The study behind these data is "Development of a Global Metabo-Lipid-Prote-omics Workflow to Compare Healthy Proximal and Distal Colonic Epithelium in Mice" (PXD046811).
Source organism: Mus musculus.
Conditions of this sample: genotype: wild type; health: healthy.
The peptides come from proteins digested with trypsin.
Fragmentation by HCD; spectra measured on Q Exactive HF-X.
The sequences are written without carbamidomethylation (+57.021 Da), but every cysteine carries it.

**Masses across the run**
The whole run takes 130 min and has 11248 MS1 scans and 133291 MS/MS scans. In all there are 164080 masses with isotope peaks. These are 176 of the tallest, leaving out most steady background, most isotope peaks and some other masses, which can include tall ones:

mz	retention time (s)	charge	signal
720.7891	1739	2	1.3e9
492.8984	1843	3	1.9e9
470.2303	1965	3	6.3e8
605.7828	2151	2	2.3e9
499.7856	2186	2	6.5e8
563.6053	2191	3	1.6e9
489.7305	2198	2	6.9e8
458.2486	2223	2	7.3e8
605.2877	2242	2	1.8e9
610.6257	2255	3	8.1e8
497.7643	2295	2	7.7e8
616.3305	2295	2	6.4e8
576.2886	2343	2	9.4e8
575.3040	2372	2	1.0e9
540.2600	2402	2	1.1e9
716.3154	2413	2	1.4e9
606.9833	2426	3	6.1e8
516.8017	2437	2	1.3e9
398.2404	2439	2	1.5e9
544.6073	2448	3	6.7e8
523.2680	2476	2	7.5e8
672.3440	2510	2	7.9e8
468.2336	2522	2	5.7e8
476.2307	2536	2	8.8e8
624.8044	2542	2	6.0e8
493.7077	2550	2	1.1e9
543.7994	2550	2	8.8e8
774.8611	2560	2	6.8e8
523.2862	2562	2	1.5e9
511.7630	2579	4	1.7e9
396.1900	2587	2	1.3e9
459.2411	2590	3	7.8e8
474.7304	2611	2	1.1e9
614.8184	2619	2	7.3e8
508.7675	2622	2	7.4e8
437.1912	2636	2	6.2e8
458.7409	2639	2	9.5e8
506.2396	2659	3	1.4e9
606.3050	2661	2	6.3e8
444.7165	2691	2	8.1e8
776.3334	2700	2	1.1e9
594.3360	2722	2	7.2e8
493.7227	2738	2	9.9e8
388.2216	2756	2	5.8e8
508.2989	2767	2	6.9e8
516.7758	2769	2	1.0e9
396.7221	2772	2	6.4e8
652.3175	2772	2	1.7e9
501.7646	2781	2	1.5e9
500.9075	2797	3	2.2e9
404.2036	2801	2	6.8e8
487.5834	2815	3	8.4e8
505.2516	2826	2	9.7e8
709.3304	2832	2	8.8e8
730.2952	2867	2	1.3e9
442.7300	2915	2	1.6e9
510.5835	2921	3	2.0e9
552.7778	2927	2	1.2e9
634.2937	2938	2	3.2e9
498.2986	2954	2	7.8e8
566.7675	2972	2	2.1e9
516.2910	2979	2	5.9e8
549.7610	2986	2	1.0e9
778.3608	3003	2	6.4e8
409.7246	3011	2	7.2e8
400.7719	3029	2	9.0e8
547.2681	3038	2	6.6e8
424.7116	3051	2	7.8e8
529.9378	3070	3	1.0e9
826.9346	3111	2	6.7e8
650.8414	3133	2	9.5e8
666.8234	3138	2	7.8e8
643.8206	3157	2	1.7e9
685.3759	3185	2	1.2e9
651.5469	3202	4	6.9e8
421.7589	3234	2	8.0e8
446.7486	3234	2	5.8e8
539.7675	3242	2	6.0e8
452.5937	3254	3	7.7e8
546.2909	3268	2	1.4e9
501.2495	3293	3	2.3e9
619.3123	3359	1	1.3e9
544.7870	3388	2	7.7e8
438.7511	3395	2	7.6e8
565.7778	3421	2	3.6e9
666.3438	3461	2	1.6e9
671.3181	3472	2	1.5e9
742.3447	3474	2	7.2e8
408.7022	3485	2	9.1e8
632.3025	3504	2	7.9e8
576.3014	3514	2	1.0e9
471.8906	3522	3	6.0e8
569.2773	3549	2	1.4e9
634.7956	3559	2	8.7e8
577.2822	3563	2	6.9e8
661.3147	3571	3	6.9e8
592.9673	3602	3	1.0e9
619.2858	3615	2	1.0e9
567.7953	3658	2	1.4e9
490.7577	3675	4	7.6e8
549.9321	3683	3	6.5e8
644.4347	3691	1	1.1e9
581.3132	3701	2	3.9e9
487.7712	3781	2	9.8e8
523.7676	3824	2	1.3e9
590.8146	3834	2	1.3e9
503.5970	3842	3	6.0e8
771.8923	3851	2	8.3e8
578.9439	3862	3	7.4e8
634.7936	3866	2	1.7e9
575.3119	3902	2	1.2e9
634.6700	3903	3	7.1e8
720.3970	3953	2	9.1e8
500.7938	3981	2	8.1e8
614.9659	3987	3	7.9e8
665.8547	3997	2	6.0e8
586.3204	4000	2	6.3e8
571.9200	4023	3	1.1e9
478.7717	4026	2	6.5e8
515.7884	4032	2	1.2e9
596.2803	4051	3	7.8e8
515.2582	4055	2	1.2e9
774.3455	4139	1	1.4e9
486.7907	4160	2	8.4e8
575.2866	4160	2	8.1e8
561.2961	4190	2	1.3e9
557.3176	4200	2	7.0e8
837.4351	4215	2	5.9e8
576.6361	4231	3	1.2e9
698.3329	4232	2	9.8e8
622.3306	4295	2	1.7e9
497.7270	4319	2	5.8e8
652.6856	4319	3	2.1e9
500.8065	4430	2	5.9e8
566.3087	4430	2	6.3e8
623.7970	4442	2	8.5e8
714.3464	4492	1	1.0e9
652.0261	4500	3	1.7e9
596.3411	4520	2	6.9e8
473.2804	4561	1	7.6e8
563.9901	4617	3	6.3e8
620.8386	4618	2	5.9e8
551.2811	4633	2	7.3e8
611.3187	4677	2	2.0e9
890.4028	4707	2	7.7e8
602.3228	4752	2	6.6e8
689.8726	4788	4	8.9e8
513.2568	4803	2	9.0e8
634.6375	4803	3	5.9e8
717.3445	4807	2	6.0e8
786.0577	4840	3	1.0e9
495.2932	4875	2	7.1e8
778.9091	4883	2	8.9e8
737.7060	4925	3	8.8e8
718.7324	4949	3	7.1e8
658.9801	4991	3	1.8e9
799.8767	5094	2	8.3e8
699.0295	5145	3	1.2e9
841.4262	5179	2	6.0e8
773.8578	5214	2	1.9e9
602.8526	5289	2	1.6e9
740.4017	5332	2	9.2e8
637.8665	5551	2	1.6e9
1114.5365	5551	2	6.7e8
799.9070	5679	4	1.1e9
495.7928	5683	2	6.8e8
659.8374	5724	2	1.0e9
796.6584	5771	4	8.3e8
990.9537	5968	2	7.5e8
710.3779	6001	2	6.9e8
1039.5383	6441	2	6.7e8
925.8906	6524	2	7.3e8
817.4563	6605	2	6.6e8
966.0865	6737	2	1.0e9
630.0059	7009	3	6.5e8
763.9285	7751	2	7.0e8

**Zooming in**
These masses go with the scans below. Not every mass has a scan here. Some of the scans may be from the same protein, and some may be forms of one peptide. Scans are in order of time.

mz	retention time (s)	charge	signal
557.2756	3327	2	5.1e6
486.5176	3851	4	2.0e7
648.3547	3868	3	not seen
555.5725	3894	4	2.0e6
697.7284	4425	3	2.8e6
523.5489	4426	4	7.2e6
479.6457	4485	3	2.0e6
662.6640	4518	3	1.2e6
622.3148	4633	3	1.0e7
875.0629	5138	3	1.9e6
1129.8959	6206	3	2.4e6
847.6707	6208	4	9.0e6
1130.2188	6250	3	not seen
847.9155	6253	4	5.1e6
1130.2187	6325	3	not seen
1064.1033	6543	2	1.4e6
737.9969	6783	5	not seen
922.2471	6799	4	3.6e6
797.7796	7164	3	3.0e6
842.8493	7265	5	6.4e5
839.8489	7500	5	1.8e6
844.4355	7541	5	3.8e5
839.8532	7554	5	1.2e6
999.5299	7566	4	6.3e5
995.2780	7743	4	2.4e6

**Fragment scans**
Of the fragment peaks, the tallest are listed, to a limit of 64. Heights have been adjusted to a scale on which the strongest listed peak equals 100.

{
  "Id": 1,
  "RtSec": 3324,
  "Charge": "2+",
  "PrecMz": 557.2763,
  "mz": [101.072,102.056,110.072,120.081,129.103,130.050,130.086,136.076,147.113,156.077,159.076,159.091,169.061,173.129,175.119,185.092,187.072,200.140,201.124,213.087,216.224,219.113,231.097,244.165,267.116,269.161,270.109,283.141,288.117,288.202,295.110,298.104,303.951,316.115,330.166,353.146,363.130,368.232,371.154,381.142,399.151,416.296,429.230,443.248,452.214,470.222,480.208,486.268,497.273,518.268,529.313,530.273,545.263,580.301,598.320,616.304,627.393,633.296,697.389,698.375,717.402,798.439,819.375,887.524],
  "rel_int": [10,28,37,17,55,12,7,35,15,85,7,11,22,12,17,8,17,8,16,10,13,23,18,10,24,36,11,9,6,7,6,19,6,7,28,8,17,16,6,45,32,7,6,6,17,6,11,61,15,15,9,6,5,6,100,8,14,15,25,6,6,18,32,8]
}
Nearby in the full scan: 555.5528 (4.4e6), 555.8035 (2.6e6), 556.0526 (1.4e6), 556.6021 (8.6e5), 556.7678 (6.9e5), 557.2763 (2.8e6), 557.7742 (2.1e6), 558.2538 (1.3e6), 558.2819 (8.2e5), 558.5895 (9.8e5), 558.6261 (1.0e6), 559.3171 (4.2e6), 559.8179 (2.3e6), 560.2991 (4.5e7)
Peak annotations:
102.056 → a1
110.072 → imm H
156.077 → y1
159.076 → a2
169.061 → b2-H2O
173.129 → internal TV-CO
187.072 → b2
201.124 → internal TV
213.087 → internal ET-H2O
231.097 → internal ET
269.161 → y2
288.117 → a3
298.104 → b3-H2O
316.115 → b3
330.166 → internal ETV
368.232 → y3
399.151 → b4-H2O
443.248 → internal TEVI
497.273 → y4
598.320 → y5
697.389 → y6
798.439 → y7
Best candidate: EGETVTEVIH (prob. 99%)

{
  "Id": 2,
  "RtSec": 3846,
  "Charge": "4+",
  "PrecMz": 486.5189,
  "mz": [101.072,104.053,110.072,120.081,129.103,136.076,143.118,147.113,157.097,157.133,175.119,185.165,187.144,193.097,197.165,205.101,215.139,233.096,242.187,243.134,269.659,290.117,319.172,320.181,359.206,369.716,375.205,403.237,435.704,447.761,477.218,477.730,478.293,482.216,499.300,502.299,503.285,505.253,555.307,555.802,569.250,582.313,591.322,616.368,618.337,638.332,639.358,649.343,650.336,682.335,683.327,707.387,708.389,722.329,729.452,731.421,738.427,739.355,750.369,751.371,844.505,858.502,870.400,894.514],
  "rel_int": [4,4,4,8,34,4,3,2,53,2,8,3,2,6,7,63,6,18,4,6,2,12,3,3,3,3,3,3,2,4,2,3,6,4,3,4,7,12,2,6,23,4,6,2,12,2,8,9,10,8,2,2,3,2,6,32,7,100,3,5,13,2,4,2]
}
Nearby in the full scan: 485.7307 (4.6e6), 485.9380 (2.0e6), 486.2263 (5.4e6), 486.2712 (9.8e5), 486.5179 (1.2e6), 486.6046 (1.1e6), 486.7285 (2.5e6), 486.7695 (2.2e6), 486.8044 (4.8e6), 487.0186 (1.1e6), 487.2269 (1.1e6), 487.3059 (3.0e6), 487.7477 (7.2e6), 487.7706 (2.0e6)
Peak annotations:
101.072 → imm Q
110.072 → imm H
175.119 → y1
185.165 → a2
320.181 → y5^2
369.716 → y6^2
403.237 → y3
447.761 → y8^2
502.299 → y4
555.802 → y10^2
582.313 → y11-H2O^2
591.322 → y11^2
639.358 → y5
649.343 → b6
738.427 → y6
894.514 → y8
Best candidate: VIHGNQIATN[Deamidated]GVVHVIDR (prob. 85%)

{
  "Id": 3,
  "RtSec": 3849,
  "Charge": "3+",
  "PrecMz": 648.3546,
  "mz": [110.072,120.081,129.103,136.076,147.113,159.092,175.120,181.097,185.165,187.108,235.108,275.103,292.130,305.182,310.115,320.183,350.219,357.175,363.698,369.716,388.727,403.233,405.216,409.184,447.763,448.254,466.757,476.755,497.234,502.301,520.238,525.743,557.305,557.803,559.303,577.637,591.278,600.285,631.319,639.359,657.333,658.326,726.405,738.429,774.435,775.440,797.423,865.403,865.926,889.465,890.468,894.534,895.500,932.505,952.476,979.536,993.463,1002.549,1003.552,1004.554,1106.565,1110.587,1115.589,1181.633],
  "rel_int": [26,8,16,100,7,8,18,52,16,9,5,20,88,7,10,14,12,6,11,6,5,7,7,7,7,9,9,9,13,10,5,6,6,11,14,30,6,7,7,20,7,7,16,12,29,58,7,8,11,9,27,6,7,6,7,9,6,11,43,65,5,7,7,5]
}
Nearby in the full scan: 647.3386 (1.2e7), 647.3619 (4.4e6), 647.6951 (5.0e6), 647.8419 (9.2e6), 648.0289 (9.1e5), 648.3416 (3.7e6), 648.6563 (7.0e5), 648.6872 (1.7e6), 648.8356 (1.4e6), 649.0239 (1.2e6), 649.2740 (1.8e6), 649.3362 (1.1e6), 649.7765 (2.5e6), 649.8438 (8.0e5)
The same neutral mass as scan 2, in a different charge state and at about the same time. Shared peaks include scan 2's y1, y3, y4, y5, y5^2, y6, y6^2 and y8^2.
Peak annotations:
110.072 → imm H
175.120 → y1
185.165 → a2
320.183 → y5^2
350.219 → b3
369.716 → y6^2
403.233 → y3
447.763 → y8^2
502.301 → y4
577.637 → y16^3
639.359 → y5
738.429 → y6
797.423 → y15^2
1106.565 → b11
1110.587 → y10
1181.633 → y11
Best candidate: VIHGNQIATN[Deamidated]GVVHVIDR (prob. 90%)

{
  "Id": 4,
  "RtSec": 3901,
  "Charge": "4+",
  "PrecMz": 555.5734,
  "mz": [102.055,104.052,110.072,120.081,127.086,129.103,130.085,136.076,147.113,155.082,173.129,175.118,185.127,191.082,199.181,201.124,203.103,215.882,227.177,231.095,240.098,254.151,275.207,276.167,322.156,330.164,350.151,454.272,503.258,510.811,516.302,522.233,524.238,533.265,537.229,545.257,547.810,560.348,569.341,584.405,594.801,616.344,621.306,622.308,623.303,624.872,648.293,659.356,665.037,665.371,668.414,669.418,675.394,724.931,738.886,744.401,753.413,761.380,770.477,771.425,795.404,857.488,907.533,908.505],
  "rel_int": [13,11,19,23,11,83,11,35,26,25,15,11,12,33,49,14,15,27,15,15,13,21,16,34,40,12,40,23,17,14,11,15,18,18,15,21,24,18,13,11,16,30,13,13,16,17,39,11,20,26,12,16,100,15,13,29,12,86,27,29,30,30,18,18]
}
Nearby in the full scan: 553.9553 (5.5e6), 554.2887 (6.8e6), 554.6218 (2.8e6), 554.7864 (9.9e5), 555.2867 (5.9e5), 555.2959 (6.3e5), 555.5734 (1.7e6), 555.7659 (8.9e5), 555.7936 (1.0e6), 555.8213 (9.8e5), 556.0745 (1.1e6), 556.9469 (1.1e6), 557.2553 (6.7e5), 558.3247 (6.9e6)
Peak annotations:
102.055 → imm E
110.072 → imm H
129.103 → y1-H2O
130.085 → y1-NH3
147.113 → y1
199.181 → a2
227.177 → b2
275.207 → y2
330.164 → internal ETV
454.272 → y8^2
510.811 → y9^2
560.348 → y10^2
584.405 → y5
624.872 → y11^2
665.037 → y18^3
665.371 → y18^3+i
675.394 → y12^2
724.931 → y13^2
753.413 → b7-H2O
770.477 → y7
771.425 → b7
907.533 → y8
Best candidate: LIKEGETVTEVIHGEPVIKK (prob. 99%)

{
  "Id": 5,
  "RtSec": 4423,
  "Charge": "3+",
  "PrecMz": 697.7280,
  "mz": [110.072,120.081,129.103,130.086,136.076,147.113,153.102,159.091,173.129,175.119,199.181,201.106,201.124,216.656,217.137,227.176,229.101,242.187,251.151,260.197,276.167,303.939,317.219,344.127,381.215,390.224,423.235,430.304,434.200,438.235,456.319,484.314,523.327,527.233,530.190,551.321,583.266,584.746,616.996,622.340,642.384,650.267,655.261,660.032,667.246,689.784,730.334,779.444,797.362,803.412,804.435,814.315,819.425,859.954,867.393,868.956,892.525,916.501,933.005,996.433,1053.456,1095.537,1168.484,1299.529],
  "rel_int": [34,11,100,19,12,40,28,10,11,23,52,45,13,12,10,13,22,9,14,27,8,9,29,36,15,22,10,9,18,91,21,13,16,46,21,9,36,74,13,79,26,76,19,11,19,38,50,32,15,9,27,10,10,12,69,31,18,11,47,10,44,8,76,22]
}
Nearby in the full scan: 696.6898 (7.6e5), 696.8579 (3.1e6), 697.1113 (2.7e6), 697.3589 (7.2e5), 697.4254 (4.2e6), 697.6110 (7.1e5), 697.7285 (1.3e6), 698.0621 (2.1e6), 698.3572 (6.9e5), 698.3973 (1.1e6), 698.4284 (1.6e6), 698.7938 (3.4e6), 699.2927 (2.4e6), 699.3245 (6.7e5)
Against scan 4, the neutral mass is about 128.10 Da lighter. The peaks in common include that scan's b2 and y1. Moved by the same mass, divided by the ion's charge: that scan's y7 to 642.384 (y6 here), y8 to 779.444 (y7 here), y8^2 to 390.224 (y7^2 here), y18^3 to 622.340 (y17^3 here).
Peak annotations:
110.072 → imm H
129.103 → y1-H2O
130.086 → y1-NH3
147.113 → y1
199.181 → a2
227.176 → b2
242.187 → y2-H2O
260.197 → y2
381.215 → y7-H2O^2
390.224 → y7^2
456.319 → y4
484.314 → b4
523.327 → b5-H2O
622.340 → y17^3
642.384 → y6
660.032 → y18^3
779.444 → y7
804.435 → y15^2
859.954 → y16-H2O^2
868.956 → y16^2
892.525 → y8
916.501 → b17^2
933.005 → y17^2
Best candidate: LIKEGETVTEVIHGEPVIK (prob. 99%)

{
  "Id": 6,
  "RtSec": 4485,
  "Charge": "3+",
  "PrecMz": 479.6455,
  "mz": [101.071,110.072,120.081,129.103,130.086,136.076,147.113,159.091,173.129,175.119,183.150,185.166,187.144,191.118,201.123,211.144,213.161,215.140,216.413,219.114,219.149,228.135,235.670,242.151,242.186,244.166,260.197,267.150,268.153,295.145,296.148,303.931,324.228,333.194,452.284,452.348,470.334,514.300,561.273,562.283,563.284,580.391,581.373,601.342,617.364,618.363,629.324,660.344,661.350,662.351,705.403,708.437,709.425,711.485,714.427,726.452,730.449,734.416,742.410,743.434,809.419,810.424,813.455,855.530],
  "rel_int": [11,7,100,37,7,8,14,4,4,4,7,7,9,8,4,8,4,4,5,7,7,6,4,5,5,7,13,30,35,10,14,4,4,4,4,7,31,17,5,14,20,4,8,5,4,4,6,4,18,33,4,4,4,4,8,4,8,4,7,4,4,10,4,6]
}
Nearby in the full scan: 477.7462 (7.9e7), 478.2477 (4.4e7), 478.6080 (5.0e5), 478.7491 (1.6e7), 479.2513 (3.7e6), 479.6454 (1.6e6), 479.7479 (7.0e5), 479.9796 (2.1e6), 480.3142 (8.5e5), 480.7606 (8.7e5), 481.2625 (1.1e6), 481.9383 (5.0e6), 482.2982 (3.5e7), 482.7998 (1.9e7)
Peak annotations:
101.071 → imm Q
129.103 → y1-H2O
130.086 → y1-NH3
147.113 → y1
187.144 → y3^2
235.670 → y4^2
242.186 → b2
260.197 → y2
324.228 → b3-NH3
470.334 → y4
708.437 → b7-H2O
709.425 → b7-NH3
726.452 → b7
855.530 → y8
Best candidate: IKVIQGSLQPIIK (prob. 99%)

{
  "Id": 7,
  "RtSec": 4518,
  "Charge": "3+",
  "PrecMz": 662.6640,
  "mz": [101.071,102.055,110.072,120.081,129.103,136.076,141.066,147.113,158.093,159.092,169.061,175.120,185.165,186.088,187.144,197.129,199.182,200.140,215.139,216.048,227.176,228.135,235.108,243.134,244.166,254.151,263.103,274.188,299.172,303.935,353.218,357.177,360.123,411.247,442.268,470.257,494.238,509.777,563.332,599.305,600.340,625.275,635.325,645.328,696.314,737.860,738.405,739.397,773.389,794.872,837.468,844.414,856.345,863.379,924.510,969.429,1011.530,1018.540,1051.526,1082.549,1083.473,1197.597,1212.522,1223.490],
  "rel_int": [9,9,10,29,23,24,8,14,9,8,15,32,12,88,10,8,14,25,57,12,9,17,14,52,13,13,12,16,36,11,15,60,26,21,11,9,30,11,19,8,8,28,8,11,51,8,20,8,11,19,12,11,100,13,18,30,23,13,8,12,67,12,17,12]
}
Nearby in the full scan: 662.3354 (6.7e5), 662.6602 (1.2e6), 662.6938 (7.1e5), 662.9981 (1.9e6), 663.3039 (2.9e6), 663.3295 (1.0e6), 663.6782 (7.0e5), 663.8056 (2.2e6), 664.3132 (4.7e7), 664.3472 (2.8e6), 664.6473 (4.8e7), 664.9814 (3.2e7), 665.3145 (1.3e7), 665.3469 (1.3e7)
Peak annotations:
102.055 → imm E
110.072 → imm H
120.081 → imm F
158.093 → a2
169.061 → b2-NH3
175.120 → y1
186.088 → b2
274.188 → y2
299.172 → b3
411.247 → y3
599.305 → y11^2
738.405 → y6
794.872 → y14^2
837.468 → y7
844.414 → y15^2
924.510 → y8
1011.530 → y9
1197.597 → y11
Best candidate: ANLVDFEDASSVNNVHVR (prob. 99%)

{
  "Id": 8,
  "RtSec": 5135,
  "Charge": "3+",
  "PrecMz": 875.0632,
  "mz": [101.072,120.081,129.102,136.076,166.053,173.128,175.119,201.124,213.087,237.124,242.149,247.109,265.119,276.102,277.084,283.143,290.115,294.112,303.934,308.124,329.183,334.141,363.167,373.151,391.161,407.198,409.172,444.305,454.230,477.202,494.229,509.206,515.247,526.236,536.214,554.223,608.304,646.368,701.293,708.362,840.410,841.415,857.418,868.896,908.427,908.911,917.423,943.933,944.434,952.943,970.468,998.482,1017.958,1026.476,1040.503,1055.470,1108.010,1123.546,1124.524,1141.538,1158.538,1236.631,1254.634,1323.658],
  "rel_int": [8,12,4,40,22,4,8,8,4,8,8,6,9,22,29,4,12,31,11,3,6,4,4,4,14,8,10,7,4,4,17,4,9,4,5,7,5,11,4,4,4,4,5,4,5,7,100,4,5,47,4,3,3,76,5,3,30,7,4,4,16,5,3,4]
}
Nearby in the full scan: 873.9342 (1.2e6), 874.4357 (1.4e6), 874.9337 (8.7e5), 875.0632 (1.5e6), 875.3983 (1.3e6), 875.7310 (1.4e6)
Peak annotations:
120.081 → imm F
136.076 → imm Y
175.119 → y1
237.124 → internal YT-CO
247.109 → internal YT-H2O
265.119 → internal YT
290.115 → b3-H2O
308.124 → b3
391.161 → b4-H2O
409.172 → b4
444.305 → y3
554.223 → b5-H2O
646.368 → y5
701.293 → b6-H2O
868.896 → y14^2
908.427 → y15-H2O^2
908.911 → y15-NH3^2
917.423 → y15^2
943.933 → y16-H2O^2
944.434 → y16-NH3^2
952.943 → y16^2
1017.958 → y17-NH3^2
1026.476 → y17^2
1108.010 → y18^2
1158.538 → y19^2
Best candidate: GSYTYFAPSNEAW[Dioxidation]ENLDSDIRR (prob. 35%)

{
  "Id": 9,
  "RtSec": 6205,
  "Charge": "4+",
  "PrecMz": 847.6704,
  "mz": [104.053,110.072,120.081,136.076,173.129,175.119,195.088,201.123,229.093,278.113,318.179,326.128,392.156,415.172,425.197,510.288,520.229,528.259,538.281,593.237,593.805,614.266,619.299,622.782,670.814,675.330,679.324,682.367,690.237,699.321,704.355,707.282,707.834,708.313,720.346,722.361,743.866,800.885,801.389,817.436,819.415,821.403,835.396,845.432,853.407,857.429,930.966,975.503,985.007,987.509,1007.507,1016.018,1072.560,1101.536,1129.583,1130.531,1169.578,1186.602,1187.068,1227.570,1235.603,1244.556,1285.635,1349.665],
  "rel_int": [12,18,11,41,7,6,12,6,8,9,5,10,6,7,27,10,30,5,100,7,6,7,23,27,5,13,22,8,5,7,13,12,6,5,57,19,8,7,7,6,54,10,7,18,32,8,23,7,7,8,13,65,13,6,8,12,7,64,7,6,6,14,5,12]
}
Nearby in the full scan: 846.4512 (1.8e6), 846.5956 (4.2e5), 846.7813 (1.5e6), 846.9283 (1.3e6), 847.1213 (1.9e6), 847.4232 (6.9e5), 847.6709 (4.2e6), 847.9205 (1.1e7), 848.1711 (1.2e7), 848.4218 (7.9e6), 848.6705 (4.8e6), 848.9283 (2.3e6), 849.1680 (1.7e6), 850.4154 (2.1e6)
Peak annotations:
104.053 → imm M
110.072 → imm H
120.081 → imm F
136.076 → imm Y
173.129 → internal VT-CO
175.119 → y1
195.088 → b2
201.123 → internal VT
229.093 → internal NN
278.113 → internal YN
318.179 → internal GLF
326.128 → b3
392.156 → internal YNN
415.172 → internal NHY
425.197 → b4
510.288 → a5
520.229 → y4
528.259 → internal INHY
538.281 → b5
593.237 → internal PSMYN
593.805 → y11^2
614.266 → b11-NH3^2
619.299 → y5
622.782 → b11^2
670.814 → b12-NH3^2
675.330 → y12^2
679.324 → b12^2
699.321 → b13-NH3^2
704.355 → b7-H2O
707.282 → internal PSMYNN
707.834 → b13^2
720.346 → y6
722.361 → b7
743.866 → y13^2
800.885 → y14^2
801.389 → y14^2+i
819.415 → y7
835.396 → b8-H2O
853.407 → b8
857.429 → y15^2
930.966 → y16^2
975.503 → y9
987.509 → y17^2
1007.507 → y18-NH3^2
1016.018 → y18^2
1072.560 → y19^2
1101.536 → b19^2
1129.583 → y20^2
1169.578 → y11-NH3
1186.602 → y11
1235.603 → b22^2
1244.556 → b11
1349.665 → y12
Best candidate: HGMVIPSMYNNLGLFINHYPNGVVTVNCAR (prob. 99%)

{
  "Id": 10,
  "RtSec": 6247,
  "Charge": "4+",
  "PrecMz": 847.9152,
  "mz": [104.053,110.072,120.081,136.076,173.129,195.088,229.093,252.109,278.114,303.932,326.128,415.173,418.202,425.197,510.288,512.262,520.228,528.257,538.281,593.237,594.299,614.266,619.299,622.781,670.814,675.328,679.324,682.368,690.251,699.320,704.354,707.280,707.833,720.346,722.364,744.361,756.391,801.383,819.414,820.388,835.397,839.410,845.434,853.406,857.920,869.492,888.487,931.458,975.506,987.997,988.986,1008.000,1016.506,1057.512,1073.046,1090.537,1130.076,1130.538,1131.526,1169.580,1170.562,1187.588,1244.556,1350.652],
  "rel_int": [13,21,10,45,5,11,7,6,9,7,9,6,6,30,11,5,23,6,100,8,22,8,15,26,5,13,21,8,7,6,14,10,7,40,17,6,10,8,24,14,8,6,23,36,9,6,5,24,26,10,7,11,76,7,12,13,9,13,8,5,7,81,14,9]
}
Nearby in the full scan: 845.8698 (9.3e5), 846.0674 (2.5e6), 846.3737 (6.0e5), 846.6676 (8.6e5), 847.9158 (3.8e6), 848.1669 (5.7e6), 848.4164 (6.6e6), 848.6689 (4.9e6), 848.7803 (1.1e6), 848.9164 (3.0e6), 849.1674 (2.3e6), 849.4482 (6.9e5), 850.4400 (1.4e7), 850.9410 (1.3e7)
Relative to scan 9, the neutral mass is about 0.98 Da heavier. The peaks in common include scan 9's b11^2, b12^2, b13^2, y4, y5, y6, y7 and y9. Moved by the same mass, divided by the ion's charge: that scan's y11 to 1187.588, y11^2 to 594.299, y12 to 1350.652, y13^2 to 744.361, y14^2 to 801.383.
Peak annotations:
104.053 → imm M
110.072 → imm H
120.081 → imm F
136.076 → imm Y
195.088 → b2
229.093 → internal NN
252.109 → internal NH
278.114 → internal YN
326.128 → b3
415.173 → internal NHY
418.202 → b8-H2O^2
425.197 → b4
510.288 → a5
512.262 → internal FINH
520.228 → y4
528.257 → internal INHY
538.281 → b5
593.237 → internal PSMYN
594.299 → y11^2
614.266 → b11-NH3^2
619.299 → y5
622.781 → b11^2
670.814 → b12-NH3^2
679.324 → b12^2
699.320 → b13-NH3^2
704.354 → b7-H2O
707.280 → internal PSMYNN
707.833 → b13^2
720.346 → y6
722.364 → b7
744.361 → y13^2
801.383 → y14^2
819.414 → y7
835.397 → b8-H2O
853.406 → b8
857.920 → y15^2
931.458 → y16^2
975.506 → y9
987.997 → y17^2
1008.000 → y18-NH3^2
1016.506 → y18^2
1073.046 → y19^2
1090.537 → y10
1130.076 → y20^2
1169.580 → y11-H2O
1170.562 → y11-NH3
1187.588 → y11
1244.556 → b11
1350.652 → y12
Best candidate: HGMVIPSMYNNLGLFINHYPN[Deamidated]GVVTVNCAR (prob. 99%)

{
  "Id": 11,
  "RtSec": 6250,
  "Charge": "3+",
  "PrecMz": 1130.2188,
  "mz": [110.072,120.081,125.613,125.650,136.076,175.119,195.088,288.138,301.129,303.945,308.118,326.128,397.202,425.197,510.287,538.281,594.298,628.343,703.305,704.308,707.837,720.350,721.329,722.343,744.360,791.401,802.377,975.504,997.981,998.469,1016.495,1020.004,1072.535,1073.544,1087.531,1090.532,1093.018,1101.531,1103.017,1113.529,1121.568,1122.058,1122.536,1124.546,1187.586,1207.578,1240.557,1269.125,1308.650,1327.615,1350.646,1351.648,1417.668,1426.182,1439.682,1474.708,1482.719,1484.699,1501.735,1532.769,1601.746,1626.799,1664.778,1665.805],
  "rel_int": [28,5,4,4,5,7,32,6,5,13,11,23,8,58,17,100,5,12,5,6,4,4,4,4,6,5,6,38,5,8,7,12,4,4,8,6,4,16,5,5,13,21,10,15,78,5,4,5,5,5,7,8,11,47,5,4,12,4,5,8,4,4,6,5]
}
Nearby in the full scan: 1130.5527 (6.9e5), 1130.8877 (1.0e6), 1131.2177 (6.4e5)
Same neutral mass as scan 10, at another charge and at about the same time. Recurring here: that scan's b13^2, y6, y9, y10, y11, y11^2, y12 and y13^2.
Peak annotations:
110.072 → imm H
120.081 → imm F
136.076 → imm Y
175.119 → y1
195.088 → b2
288.138 → internal GMV
301.129 → internal HY
308.118 → b3-H2O
326.128 → b3
397.202 → a4
425.197 → b4
510.287 → a5
538.281 → b5
594.298 → y11^2
707.837 → b13^2
720.350 → y6
744.360 → y13^2
975.504 → y9
998.469 → b9-H2O
1020.004 → b18^2
1090.532 → y10
1093.018 → b19-NH3^2
1101.531 → b19^2
1121.568 → y20-NH3^2
1124.546 → p-NH3^3
1187.586 → y11
1207.578 → b21^2
1350.646 → y12
1351.648 → y12+i
1417.668 → y25-NH3^2
1426.182 → y25^2
1482.719 → y26^2
1601.746 → y14
Best candidate: HGMVIPSMYNNLGLFINHYPN[Deamidated]GVVTVNCAR (prob. 90%)

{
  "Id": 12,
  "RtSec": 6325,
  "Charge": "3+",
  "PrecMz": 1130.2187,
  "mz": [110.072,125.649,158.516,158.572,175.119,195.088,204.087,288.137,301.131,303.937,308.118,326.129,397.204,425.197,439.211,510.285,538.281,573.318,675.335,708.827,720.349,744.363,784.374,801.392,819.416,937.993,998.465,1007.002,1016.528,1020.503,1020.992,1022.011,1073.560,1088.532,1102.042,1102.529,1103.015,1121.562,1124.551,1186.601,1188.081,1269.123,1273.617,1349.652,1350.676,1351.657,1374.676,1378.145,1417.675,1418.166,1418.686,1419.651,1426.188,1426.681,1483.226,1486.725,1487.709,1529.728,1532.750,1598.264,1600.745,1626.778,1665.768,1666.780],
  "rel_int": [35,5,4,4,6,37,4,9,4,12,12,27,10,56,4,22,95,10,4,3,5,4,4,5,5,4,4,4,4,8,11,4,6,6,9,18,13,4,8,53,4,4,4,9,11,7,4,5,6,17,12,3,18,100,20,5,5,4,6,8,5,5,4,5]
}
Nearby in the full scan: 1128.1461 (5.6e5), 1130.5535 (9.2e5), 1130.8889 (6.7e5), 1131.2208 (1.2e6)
Peak annotations:
110.072 → imm H
175.119 → y1
195.088 → b2
288.137 → internal GMV
301.131 → internal HY
308.118 → b3-H2O
326.129 → b3
397.204 → a4
425.197 → b4
510.285 → a5
538.281 → b5
675.335 → y12^2
720.349 → y6
819.416 → y7
998.465 → b9-H2O
1007.002 → y18-H2O^2
1020.503 → b18^2
1121.562 → y20-NH3^2
1124.551 → p-NH3^3
1186.601 → y11
1417.675 → y25-NH3^2
1418.166 → y25-NH3^2+i
1426.188 → y25^2
1483.226 → b27-H2O^2
1486.725 → y13
Best candidate: HGMVIPSMYNN[Deamidated]LGLFINHYPNGVVTVNCAR (prob. 35%); or HGMVIPSMYN[Deamidated]NLGLFINHYPNGVVTVNCAR (prob. 30%); or HGMVIPSMYNNLGLFIN[Deamidated]HYPNGVVTVNCAR (prob. 15%)
Positional isomers that this scan does not fully resolve.

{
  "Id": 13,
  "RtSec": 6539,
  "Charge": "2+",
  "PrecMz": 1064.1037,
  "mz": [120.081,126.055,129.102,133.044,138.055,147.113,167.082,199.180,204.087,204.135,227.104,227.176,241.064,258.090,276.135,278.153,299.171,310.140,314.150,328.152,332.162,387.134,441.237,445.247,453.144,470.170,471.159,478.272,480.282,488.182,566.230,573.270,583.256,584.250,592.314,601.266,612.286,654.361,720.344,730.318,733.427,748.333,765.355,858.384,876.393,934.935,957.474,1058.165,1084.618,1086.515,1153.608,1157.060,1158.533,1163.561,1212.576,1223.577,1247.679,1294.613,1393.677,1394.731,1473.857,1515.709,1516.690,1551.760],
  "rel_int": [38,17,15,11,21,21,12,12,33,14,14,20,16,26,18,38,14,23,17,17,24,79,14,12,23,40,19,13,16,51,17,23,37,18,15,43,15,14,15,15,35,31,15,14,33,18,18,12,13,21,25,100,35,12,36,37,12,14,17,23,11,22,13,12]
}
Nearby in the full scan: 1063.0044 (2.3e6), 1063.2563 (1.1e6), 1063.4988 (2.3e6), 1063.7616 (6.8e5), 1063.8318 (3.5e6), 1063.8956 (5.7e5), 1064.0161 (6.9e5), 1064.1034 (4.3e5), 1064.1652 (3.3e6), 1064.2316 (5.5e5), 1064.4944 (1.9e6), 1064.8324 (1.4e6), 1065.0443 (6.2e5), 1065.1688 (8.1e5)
Peak annotations:
129.102 → y1-H2O
147.113 → y1
204.135 → y2
299.171 → b3
480.282 → y4
654.361 → b6
733.427 → y7
1084.618 → y10
1247.679 → y11
1473.857 → y13
Best candidate: NALQNIILYHLTPGVYIGK (prob. 90%)

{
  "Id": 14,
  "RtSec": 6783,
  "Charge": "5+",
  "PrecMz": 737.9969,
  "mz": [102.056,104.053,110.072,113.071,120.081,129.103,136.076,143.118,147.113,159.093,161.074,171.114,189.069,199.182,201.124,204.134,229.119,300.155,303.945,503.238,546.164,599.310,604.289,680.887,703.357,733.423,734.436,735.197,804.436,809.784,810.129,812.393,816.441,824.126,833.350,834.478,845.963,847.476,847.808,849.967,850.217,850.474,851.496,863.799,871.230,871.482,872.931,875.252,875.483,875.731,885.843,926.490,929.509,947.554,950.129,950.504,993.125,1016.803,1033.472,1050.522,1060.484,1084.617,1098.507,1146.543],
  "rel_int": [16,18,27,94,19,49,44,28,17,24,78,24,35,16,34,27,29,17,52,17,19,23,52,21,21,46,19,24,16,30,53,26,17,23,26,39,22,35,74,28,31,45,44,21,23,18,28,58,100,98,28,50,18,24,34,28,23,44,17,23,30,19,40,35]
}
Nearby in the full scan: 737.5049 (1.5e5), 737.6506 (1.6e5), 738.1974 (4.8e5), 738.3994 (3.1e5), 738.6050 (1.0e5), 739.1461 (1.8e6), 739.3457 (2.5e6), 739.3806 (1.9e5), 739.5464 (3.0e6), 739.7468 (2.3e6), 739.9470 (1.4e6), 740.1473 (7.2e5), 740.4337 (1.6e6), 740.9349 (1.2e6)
Relative to scan 13, the neutral mass is about 1558.76 Da heavier. The peaks in common include scan 13's y1, y2, y7 and y10.
Peak annotations:
102.056 → imm E
104.053 → imm M
110.072 → imm H
129.103 → y1-H2O
136.076 → imm Y
147.113 → y1
161.074 → a2
189.069 → b2
204.134 → y2
680.887 → y12^2
733.423 → y7
809.784 → y22^3
834.478 → y8
847.476 → y23^3
847.808 → y23^3+i
872.931 → b16^2
947.554 → y9
1033.472 → b9
1050.522 → b19^2
1084.617 → y10
1146.543 → b10
Best candidate: GMTSEERELLIGDKNALQNIILYHLTPGVYIGK (prob. 90%)

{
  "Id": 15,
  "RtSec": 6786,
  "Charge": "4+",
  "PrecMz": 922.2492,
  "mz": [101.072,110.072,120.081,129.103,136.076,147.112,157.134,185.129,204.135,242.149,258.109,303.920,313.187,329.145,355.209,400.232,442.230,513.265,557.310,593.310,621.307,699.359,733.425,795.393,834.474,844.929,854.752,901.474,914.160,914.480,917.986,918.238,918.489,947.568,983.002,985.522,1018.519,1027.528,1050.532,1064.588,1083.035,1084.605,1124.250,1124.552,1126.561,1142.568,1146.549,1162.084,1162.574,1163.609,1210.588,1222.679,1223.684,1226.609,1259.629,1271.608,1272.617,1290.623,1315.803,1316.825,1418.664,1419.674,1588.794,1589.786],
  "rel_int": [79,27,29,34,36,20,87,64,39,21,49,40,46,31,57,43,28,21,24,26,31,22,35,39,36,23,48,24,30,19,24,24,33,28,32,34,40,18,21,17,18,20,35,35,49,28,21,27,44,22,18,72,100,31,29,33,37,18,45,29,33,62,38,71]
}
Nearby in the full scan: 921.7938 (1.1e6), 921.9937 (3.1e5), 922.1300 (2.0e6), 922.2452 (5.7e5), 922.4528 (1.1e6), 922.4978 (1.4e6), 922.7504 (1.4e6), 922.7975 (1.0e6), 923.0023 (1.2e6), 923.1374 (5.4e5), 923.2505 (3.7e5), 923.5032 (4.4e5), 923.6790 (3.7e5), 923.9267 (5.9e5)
Same neutral mass as scan 14, in a different charge state and at about the same time. The peaks in common include that scan's b10, b19^2, y1, y2, y7, y8, y9 and y10.
Peak annotations:
101.072 → imm Q
110.072 → imm H
129.103 → y1-H2O
136.076 → imm Y
147.112 → y1
204.135 → y2
621.307 → b11-H2O^2
733.425 → y7
834.474 → y8
917.986 → p-NH3^4
918.238 → p-NH3^4+i
918.489 → p-NH3^4+2i
947.568 → y9
1050.532 → b19^2
1084.605 → y10
1146.549 → b10
1163.609 → b21^2
1259.629 → b11
Best candidate: GMTSEERELLIGDKNALQNIILYHLTPGVYIGK (prob. 90%)

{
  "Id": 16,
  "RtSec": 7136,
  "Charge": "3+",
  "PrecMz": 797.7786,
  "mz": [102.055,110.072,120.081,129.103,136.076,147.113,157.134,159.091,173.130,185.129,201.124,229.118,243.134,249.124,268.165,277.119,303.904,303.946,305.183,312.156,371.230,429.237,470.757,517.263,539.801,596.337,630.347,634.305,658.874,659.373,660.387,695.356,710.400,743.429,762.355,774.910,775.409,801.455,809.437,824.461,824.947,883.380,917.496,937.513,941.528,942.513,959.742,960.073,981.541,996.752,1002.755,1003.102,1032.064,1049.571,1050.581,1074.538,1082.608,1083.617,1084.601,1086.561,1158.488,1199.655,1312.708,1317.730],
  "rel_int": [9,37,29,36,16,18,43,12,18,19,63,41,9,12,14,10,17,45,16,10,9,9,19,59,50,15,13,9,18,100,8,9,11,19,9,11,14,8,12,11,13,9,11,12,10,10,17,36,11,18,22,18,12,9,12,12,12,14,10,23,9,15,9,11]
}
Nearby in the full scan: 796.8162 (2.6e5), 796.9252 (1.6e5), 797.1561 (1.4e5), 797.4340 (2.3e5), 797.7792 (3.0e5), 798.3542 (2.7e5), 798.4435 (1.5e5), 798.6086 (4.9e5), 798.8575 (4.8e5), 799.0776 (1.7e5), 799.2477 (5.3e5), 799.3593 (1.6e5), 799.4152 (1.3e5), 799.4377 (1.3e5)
Peak annotations:
102.055 → imm E
110.072 → imm H
129.103 → y1-H2O
147.113 → y1
201.124 → a2
229.118 → b2
305.183 → y3
429.237 → b4
517.263 → y5
539.801 → b10^2
596.337 → b11^2
630.347 → y6
710.400 → b13^2
743.429 → y7
774.910 → b14^2
775.409 → b14^2+i
824.461 → b15^2
917.496 → y17^2
941.528 → b9
981.541 → y18^2
1032.064 → y19^2
1086.561 → y10
1199.655 → y11
Best candidate: DIVTKN[Deamidated]GVIHLIDEVLIPDSAK isolated at M+1 (prob. 90%)

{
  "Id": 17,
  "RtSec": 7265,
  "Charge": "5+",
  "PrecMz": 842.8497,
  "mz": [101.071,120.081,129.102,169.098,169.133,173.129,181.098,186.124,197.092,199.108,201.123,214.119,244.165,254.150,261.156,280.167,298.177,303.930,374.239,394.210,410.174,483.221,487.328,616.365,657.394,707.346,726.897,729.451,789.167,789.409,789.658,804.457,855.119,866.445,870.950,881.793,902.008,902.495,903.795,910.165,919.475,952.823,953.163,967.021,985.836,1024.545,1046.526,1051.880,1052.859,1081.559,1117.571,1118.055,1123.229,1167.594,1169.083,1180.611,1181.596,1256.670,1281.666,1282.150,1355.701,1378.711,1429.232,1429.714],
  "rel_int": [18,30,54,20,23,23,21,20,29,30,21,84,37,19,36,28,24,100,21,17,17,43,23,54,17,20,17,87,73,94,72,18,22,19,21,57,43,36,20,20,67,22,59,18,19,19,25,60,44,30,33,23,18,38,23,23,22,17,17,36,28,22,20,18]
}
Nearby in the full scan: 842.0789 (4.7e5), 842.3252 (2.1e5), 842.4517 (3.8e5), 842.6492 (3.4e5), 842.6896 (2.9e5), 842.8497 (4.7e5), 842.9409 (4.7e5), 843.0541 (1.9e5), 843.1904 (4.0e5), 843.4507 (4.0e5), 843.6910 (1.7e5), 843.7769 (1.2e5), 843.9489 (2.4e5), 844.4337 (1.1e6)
Peak annotations:
101.071 → imm Q
129.102 → y1-H2O
199.108 → b2-NH3
244.165 → y4^2
254.150 → internal PVG
261.156 → y2
374.239 → y3
483.221 → internal PVGND
487.328 → y4
616.365 → y5
726.897 → y13^2
729.451 → y6
919.475 → b25^3
1180.611 → b21^2
1256.670 → y11
1378.711 → b25^2
Best candidate: SKESDIM[Oxidation]TTNGVIHVVDKLLYPADIPVGNDQLLELLNK isolated at M+2 (prob. 55%)

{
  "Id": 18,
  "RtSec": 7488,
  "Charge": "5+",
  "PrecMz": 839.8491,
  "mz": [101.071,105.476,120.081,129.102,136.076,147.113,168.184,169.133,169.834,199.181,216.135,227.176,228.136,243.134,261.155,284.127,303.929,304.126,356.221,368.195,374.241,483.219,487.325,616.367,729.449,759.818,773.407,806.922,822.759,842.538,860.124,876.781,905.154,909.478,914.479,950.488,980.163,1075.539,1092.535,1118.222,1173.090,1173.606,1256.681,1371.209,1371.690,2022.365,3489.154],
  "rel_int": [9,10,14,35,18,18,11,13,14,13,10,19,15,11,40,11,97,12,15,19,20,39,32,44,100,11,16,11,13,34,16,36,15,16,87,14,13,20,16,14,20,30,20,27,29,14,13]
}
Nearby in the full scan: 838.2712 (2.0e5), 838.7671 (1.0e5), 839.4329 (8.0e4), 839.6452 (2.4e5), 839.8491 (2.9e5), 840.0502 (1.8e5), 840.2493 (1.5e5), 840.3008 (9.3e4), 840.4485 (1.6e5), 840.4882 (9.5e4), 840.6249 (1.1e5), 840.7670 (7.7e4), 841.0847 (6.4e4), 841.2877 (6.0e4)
Peak annotations:
101.071 → imm Q
129.102 → y1-H2O
136.076 → imm Y
147.113 → y1
199.181 → internal LL-CO
216.135 → b2
227.176 → internal LL
228.136 → internal LN
243.134 → internal LE
261.155 → y2
284.127 → internal PAD
356.221 → y6-H2O^2
368.195 → internal PVGN
374.241 → y3
483.219 → internal PVGND
487.325 → y4
616.367 → y5
729.449 → y6
842.538 → y7
876.781 → b24^3
914.479 → b25^3
1256.681 → y11
1371.209 → b25^2
Best candidate: SKESDIMTTN[Deamidated]GVIHVVDKLLYPADIPVGNDQLLELLNK isolated at M+2 (prob. 90%)

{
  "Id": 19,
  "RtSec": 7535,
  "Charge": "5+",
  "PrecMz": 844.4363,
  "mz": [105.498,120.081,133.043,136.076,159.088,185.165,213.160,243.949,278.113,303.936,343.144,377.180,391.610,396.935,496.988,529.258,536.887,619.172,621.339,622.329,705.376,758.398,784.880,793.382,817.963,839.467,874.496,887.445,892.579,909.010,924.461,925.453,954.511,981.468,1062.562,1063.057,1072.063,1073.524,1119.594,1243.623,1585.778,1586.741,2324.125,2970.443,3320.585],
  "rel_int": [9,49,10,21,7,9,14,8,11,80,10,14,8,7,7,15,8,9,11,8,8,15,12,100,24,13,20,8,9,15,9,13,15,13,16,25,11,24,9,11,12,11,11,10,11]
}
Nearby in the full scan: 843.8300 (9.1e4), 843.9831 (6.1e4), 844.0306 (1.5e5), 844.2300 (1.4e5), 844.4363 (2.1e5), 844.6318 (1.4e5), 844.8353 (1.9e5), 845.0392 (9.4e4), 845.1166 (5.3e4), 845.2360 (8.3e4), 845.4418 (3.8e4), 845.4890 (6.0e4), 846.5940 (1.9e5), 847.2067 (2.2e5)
Peak annotations:
120.081 → imm F
133.043 → imm C(cam)
136.076 → imm Y
185.165 → a2
213.160 → b2
278.113 → internal NY
343.144 → internal PNM
377.180 → internal NYV
529.258 → y13^3
621.339 → y5
758.398 → y6
784.880 → y13-NH3^2
793.382 → y13^2
817.963 → b15^2
874.496 → b16^2
887.445 → y7
924.461 → y15^2
954.511 → b17^2
981.468 → y16^2
1062.562 → b19-H2O^2
1063.057 → b19-NH3^2
1073.524 → y8
1119.594 → b20-NH3^2
1243.623 → y10
1585.778 → y13
Best candidate: LVVTNLDKLHTALSELCFSINYVPNMAVWEHTFTPR isolated at M+2 (prob. 90%)

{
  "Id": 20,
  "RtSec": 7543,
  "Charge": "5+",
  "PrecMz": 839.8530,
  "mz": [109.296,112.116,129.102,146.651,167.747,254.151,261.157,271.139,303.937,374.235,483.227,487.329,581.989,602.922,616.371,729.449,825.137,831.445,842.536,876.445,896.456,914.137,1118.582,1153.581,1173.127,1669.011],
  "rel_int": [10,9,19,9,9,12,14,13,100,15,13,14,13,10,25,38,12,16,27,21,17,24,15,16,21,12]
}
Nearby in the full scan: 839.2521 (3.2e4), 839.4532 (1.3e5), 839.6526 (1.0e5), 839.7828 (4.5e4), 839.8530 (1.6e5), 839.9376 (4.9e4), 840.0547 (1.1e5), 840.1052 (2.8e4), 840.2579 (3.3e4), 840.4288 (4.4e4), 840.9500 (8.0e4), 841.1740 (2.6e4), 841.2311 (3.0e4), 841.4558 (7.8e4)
Peak annotations:
129.102 → y1-H2O
254.151 → internal PVG
261.157 → y2
271.139 → internal NGV
374.235 → y3
487.329 → y4
616.371 → y5
729.449 → y6
842.536 → y7
876.445 → b24^3
914.137 → b25^3
Best candidate: SKESDIMTTNGVIHVVDKLLYPADIPVGNDQLLELLNK isolated at M+3 (prob. 40%); or SKESDIMTTN[Deamidated]GVIHVVDKLLYPADIPVGNDQLLELLNK isolated at M+2 (prob. 15%)
The 1 Da shift has two readings: isotope or deamidation.

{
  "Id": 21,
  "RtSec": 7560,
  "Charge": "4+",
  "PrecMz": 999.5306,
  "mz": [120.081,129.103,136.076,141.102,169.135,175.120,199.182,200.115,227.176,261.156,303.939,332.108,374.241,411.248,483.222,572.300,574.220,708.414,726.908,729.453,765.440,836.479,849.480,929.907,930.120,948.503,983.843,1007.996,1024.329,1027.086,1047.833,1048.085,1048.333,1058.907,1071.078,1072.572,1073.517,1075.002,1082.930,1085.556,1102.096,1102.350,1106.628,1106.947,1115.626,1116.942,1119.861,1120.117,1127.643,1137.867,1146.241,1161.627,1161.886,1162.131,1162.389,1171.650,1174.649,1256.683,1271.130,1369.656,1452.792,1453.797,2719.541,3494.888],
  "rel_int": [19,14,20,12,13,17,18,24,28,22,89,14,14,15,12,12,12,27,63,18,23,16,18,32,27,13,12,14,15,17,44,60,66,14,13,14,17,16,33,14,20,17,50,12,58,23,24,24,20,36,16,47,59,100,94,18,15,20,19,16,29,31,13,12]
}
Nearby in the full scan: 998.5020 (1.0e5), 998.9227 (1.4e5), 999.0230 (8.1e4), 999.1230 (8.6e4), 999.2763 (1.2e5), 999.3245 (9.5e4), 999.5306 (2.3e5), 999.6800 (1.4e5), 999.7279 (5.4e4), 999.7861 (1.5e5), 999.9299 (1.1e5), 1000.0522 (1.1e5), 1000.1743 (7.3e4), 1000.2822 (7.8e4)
Peak annotations:
129.103 → y1-H2O
136.076 → imm Y
261.156 → y2
332.108 → b3
374.241 → y3
574.220 → b5-H2O
726.908 → y13^2
729.453 → y6
1174.649 → y21-H2O^2
1256.683 → y11
1271.130 → b23^2
1452.792 → y13
1453.797 → y13+i
Best candidate: ESDIM[Oxidation]TTNGVIHVVDKLLYPADIPVGNDQLLELLNK isolated at M+2 (prob. 45%); or ESDIM[Oxidation]TTN[Deamidated]GVIHVVDKLLYPADIPVGNDQLLELLNK isolated at M+1 (prob. 10%); or ESDIMTTNGVIHVVDKLLYP[Oxidation]ADIPVGNDQLLELLNK isolated at M+2 (prob. 5%)

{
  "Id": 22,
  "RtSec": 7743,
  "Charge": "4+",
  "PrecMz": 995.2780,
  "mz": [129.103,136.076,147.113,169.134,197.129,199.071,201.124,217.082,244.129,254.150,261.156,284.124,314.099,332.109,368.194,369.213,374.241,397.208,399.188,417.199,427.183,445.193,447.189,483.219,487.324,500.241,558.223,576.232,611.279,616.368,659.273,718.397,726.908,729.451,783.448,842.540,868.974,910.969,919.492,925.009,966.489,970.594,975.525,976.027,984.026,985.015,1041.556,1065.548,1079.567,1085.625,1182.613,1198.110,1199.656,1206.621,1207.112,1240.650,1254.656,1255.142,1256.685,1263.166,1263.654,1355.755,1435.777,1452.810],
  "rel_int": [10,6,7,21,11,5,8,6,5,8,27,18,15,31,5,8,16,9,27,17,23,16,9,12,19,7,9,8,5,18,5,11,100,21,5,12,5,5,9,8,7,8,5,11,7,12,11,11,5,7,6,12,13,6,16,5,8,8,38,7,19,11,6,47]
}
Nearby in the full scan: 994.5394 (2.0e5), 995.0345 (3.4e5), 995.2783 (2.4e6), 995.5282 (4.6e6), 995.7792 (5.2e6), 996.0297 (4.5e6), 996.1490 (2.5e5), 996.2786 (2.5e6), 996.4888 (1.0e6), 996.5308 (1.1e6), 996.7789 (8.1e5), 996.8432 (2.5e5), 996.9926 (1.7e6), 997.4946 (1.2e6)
Peak annotations:
129.103 → y1-H2O
136.076 → imm Y
147.113 → y1
169.134 → internal PV-CO
197.129 → internal PV
199.071 → b2-H2O
217.082 → b2
244.129 → y2-NH3
254.150 → internal PVG
261.156 → y2
284.124 → internal PAD
314.099 → b3-H2O
332.109 → b3
368.194 → internal PVGN
374.241 → y3
397.208 → internal PADI
417.199 → a4
427.183 → b4-H2O
445.193 → b4
447.189 → internal SDIM
483.219 → internal PVGND
487.324 → y4
558.223 → b5-H2O
576.232 → b5
611.279 → internal PVGNDQ
616.368 → y5
659.273 → b6-H2O
718.397 → y13-NH3^2
726.908 → y13^2
729.451 → y6
783.448 → y14^2
842.540 → y7
925.009 → y17^2
970.594 → y8
1065.548 → b19^2
1085.625 → y9
1199.656 → y10
1207.112 → b22^2
1255.142 → b23-NH3^2
1256.685 → y11
1263.654 → b23^2
1355.755 → y12
1435.777 → y13-NH3
1452.810 → y13
Best candidate: ESDIMTTN[Deamidated]GVIHVVDKLLYPADIPVGNDQLLELLNK (prob. 80%)

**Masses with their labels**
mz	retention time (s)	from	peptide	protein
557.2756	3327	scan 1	EGETVTEVIH	Postn
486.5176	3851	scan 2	VIHGNQIATN[Deamidated]GVVHVIDR	Postn
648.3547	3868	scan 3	VIHGNQIATN[Deamidated]GVVHVIDR	Postn
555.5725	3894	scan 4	LIKEGETVTEVIHGEPVIKK	Postn
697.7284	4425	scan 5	LIKEGETVTEVIHGEPVIK	Postn
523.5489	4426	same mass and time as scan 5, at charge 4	LIKEGETVTEVIHGEPVIK	Postn
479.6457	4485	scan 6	IKVIQGSLQPIIK	Postn
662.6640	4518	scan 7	ANLVDFEDASSVNNVHVR	Cd109
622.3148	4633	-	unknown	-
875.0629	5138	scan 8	GSYTYFAPSNEAW[Dioxidation]ENLDSDIRR (only a guess)	Postn, if the peptide is right
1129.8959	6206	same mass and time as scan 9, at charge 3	HGMVIPSMYNNLGLFINHYPNGVVTVNCAR	Postn
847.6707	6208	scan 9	HGMVIPSMYNNLGLFINHYPNGVVTVNCAR	Postn
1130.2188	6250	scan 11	HGMVIPSMYNNLGLFINHYPN[Deamidated]GVVTVNCAR	Postn
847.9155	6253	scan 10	HGMVIPSMYNNLGLFINHYPN[Deamidated]GVVTVNCAR	Postn
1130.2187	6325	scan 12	HGMVIPSMYNN[Deamidated]LGLFINHYPNGVVTVNCAR (site uncertain)	Postn
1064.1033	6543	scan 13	NALQNIILYHLTPGVYIGK	Postn
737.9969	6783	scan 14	GMTSEERELLIGDKNALQNIILYHLTPGVYIGK	Postn
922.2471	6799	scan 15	GMTSEERELLIGDKNALQNIILYHLTPGVYIGK	Postn
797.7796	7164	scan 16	DIVTKN[Deamidated]GVIHLIDEVLIPDSAK isolated at M+1	Postn
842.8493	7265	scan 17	SKESDIM[Oxidation]TTNGVIHVVDKLLYPADIPVGNDQLLELLNK isolated at M+2 (uncertain)	Postn, if the peptide is right
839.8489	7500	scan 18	SKESDIMTTN[Deamidated]GVIHVVDKLLYPADIPVGNDQLLELLNK isolated at M+2	Postn
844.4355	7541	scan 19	LVVTNLDKLHTALSELCFSINYVPNMAVWEHTFTPR isolated at M+2	Nckap1
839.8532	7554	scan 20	SKESDIMTTNGVIHVVDKLLYPADIPVGNDQLLELLNK isolated at M+3 (only a guess)	Postn, if the peptide is right
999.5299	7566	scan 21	ESDIM[Oxidation]TTNGVIHVVDKLLYPADIPVGNDQLLELLNK isolated at M+2 (only a guess)	Postn, if the peptide is right
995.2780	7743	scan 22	ESDIMTTN[Deamidated]GVIHVVDKLLYPADIPVGNDQLLELLNK (uncertain)	Postn, if the peptide is right

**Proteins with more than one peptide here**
- Scans 1, 2, 3, 4, 5, 6, 9, 10, 11, 12, 13, 14, 15, 16 and 18: 10 peptides of Periostin (Postn, Q62009). These scans cover residues 183-230, 352-373, 545-577, 611-648, 684-696 and 715-734 of its 838 residues. Scans 8, 17, 20, 21 and 22 may belong here too.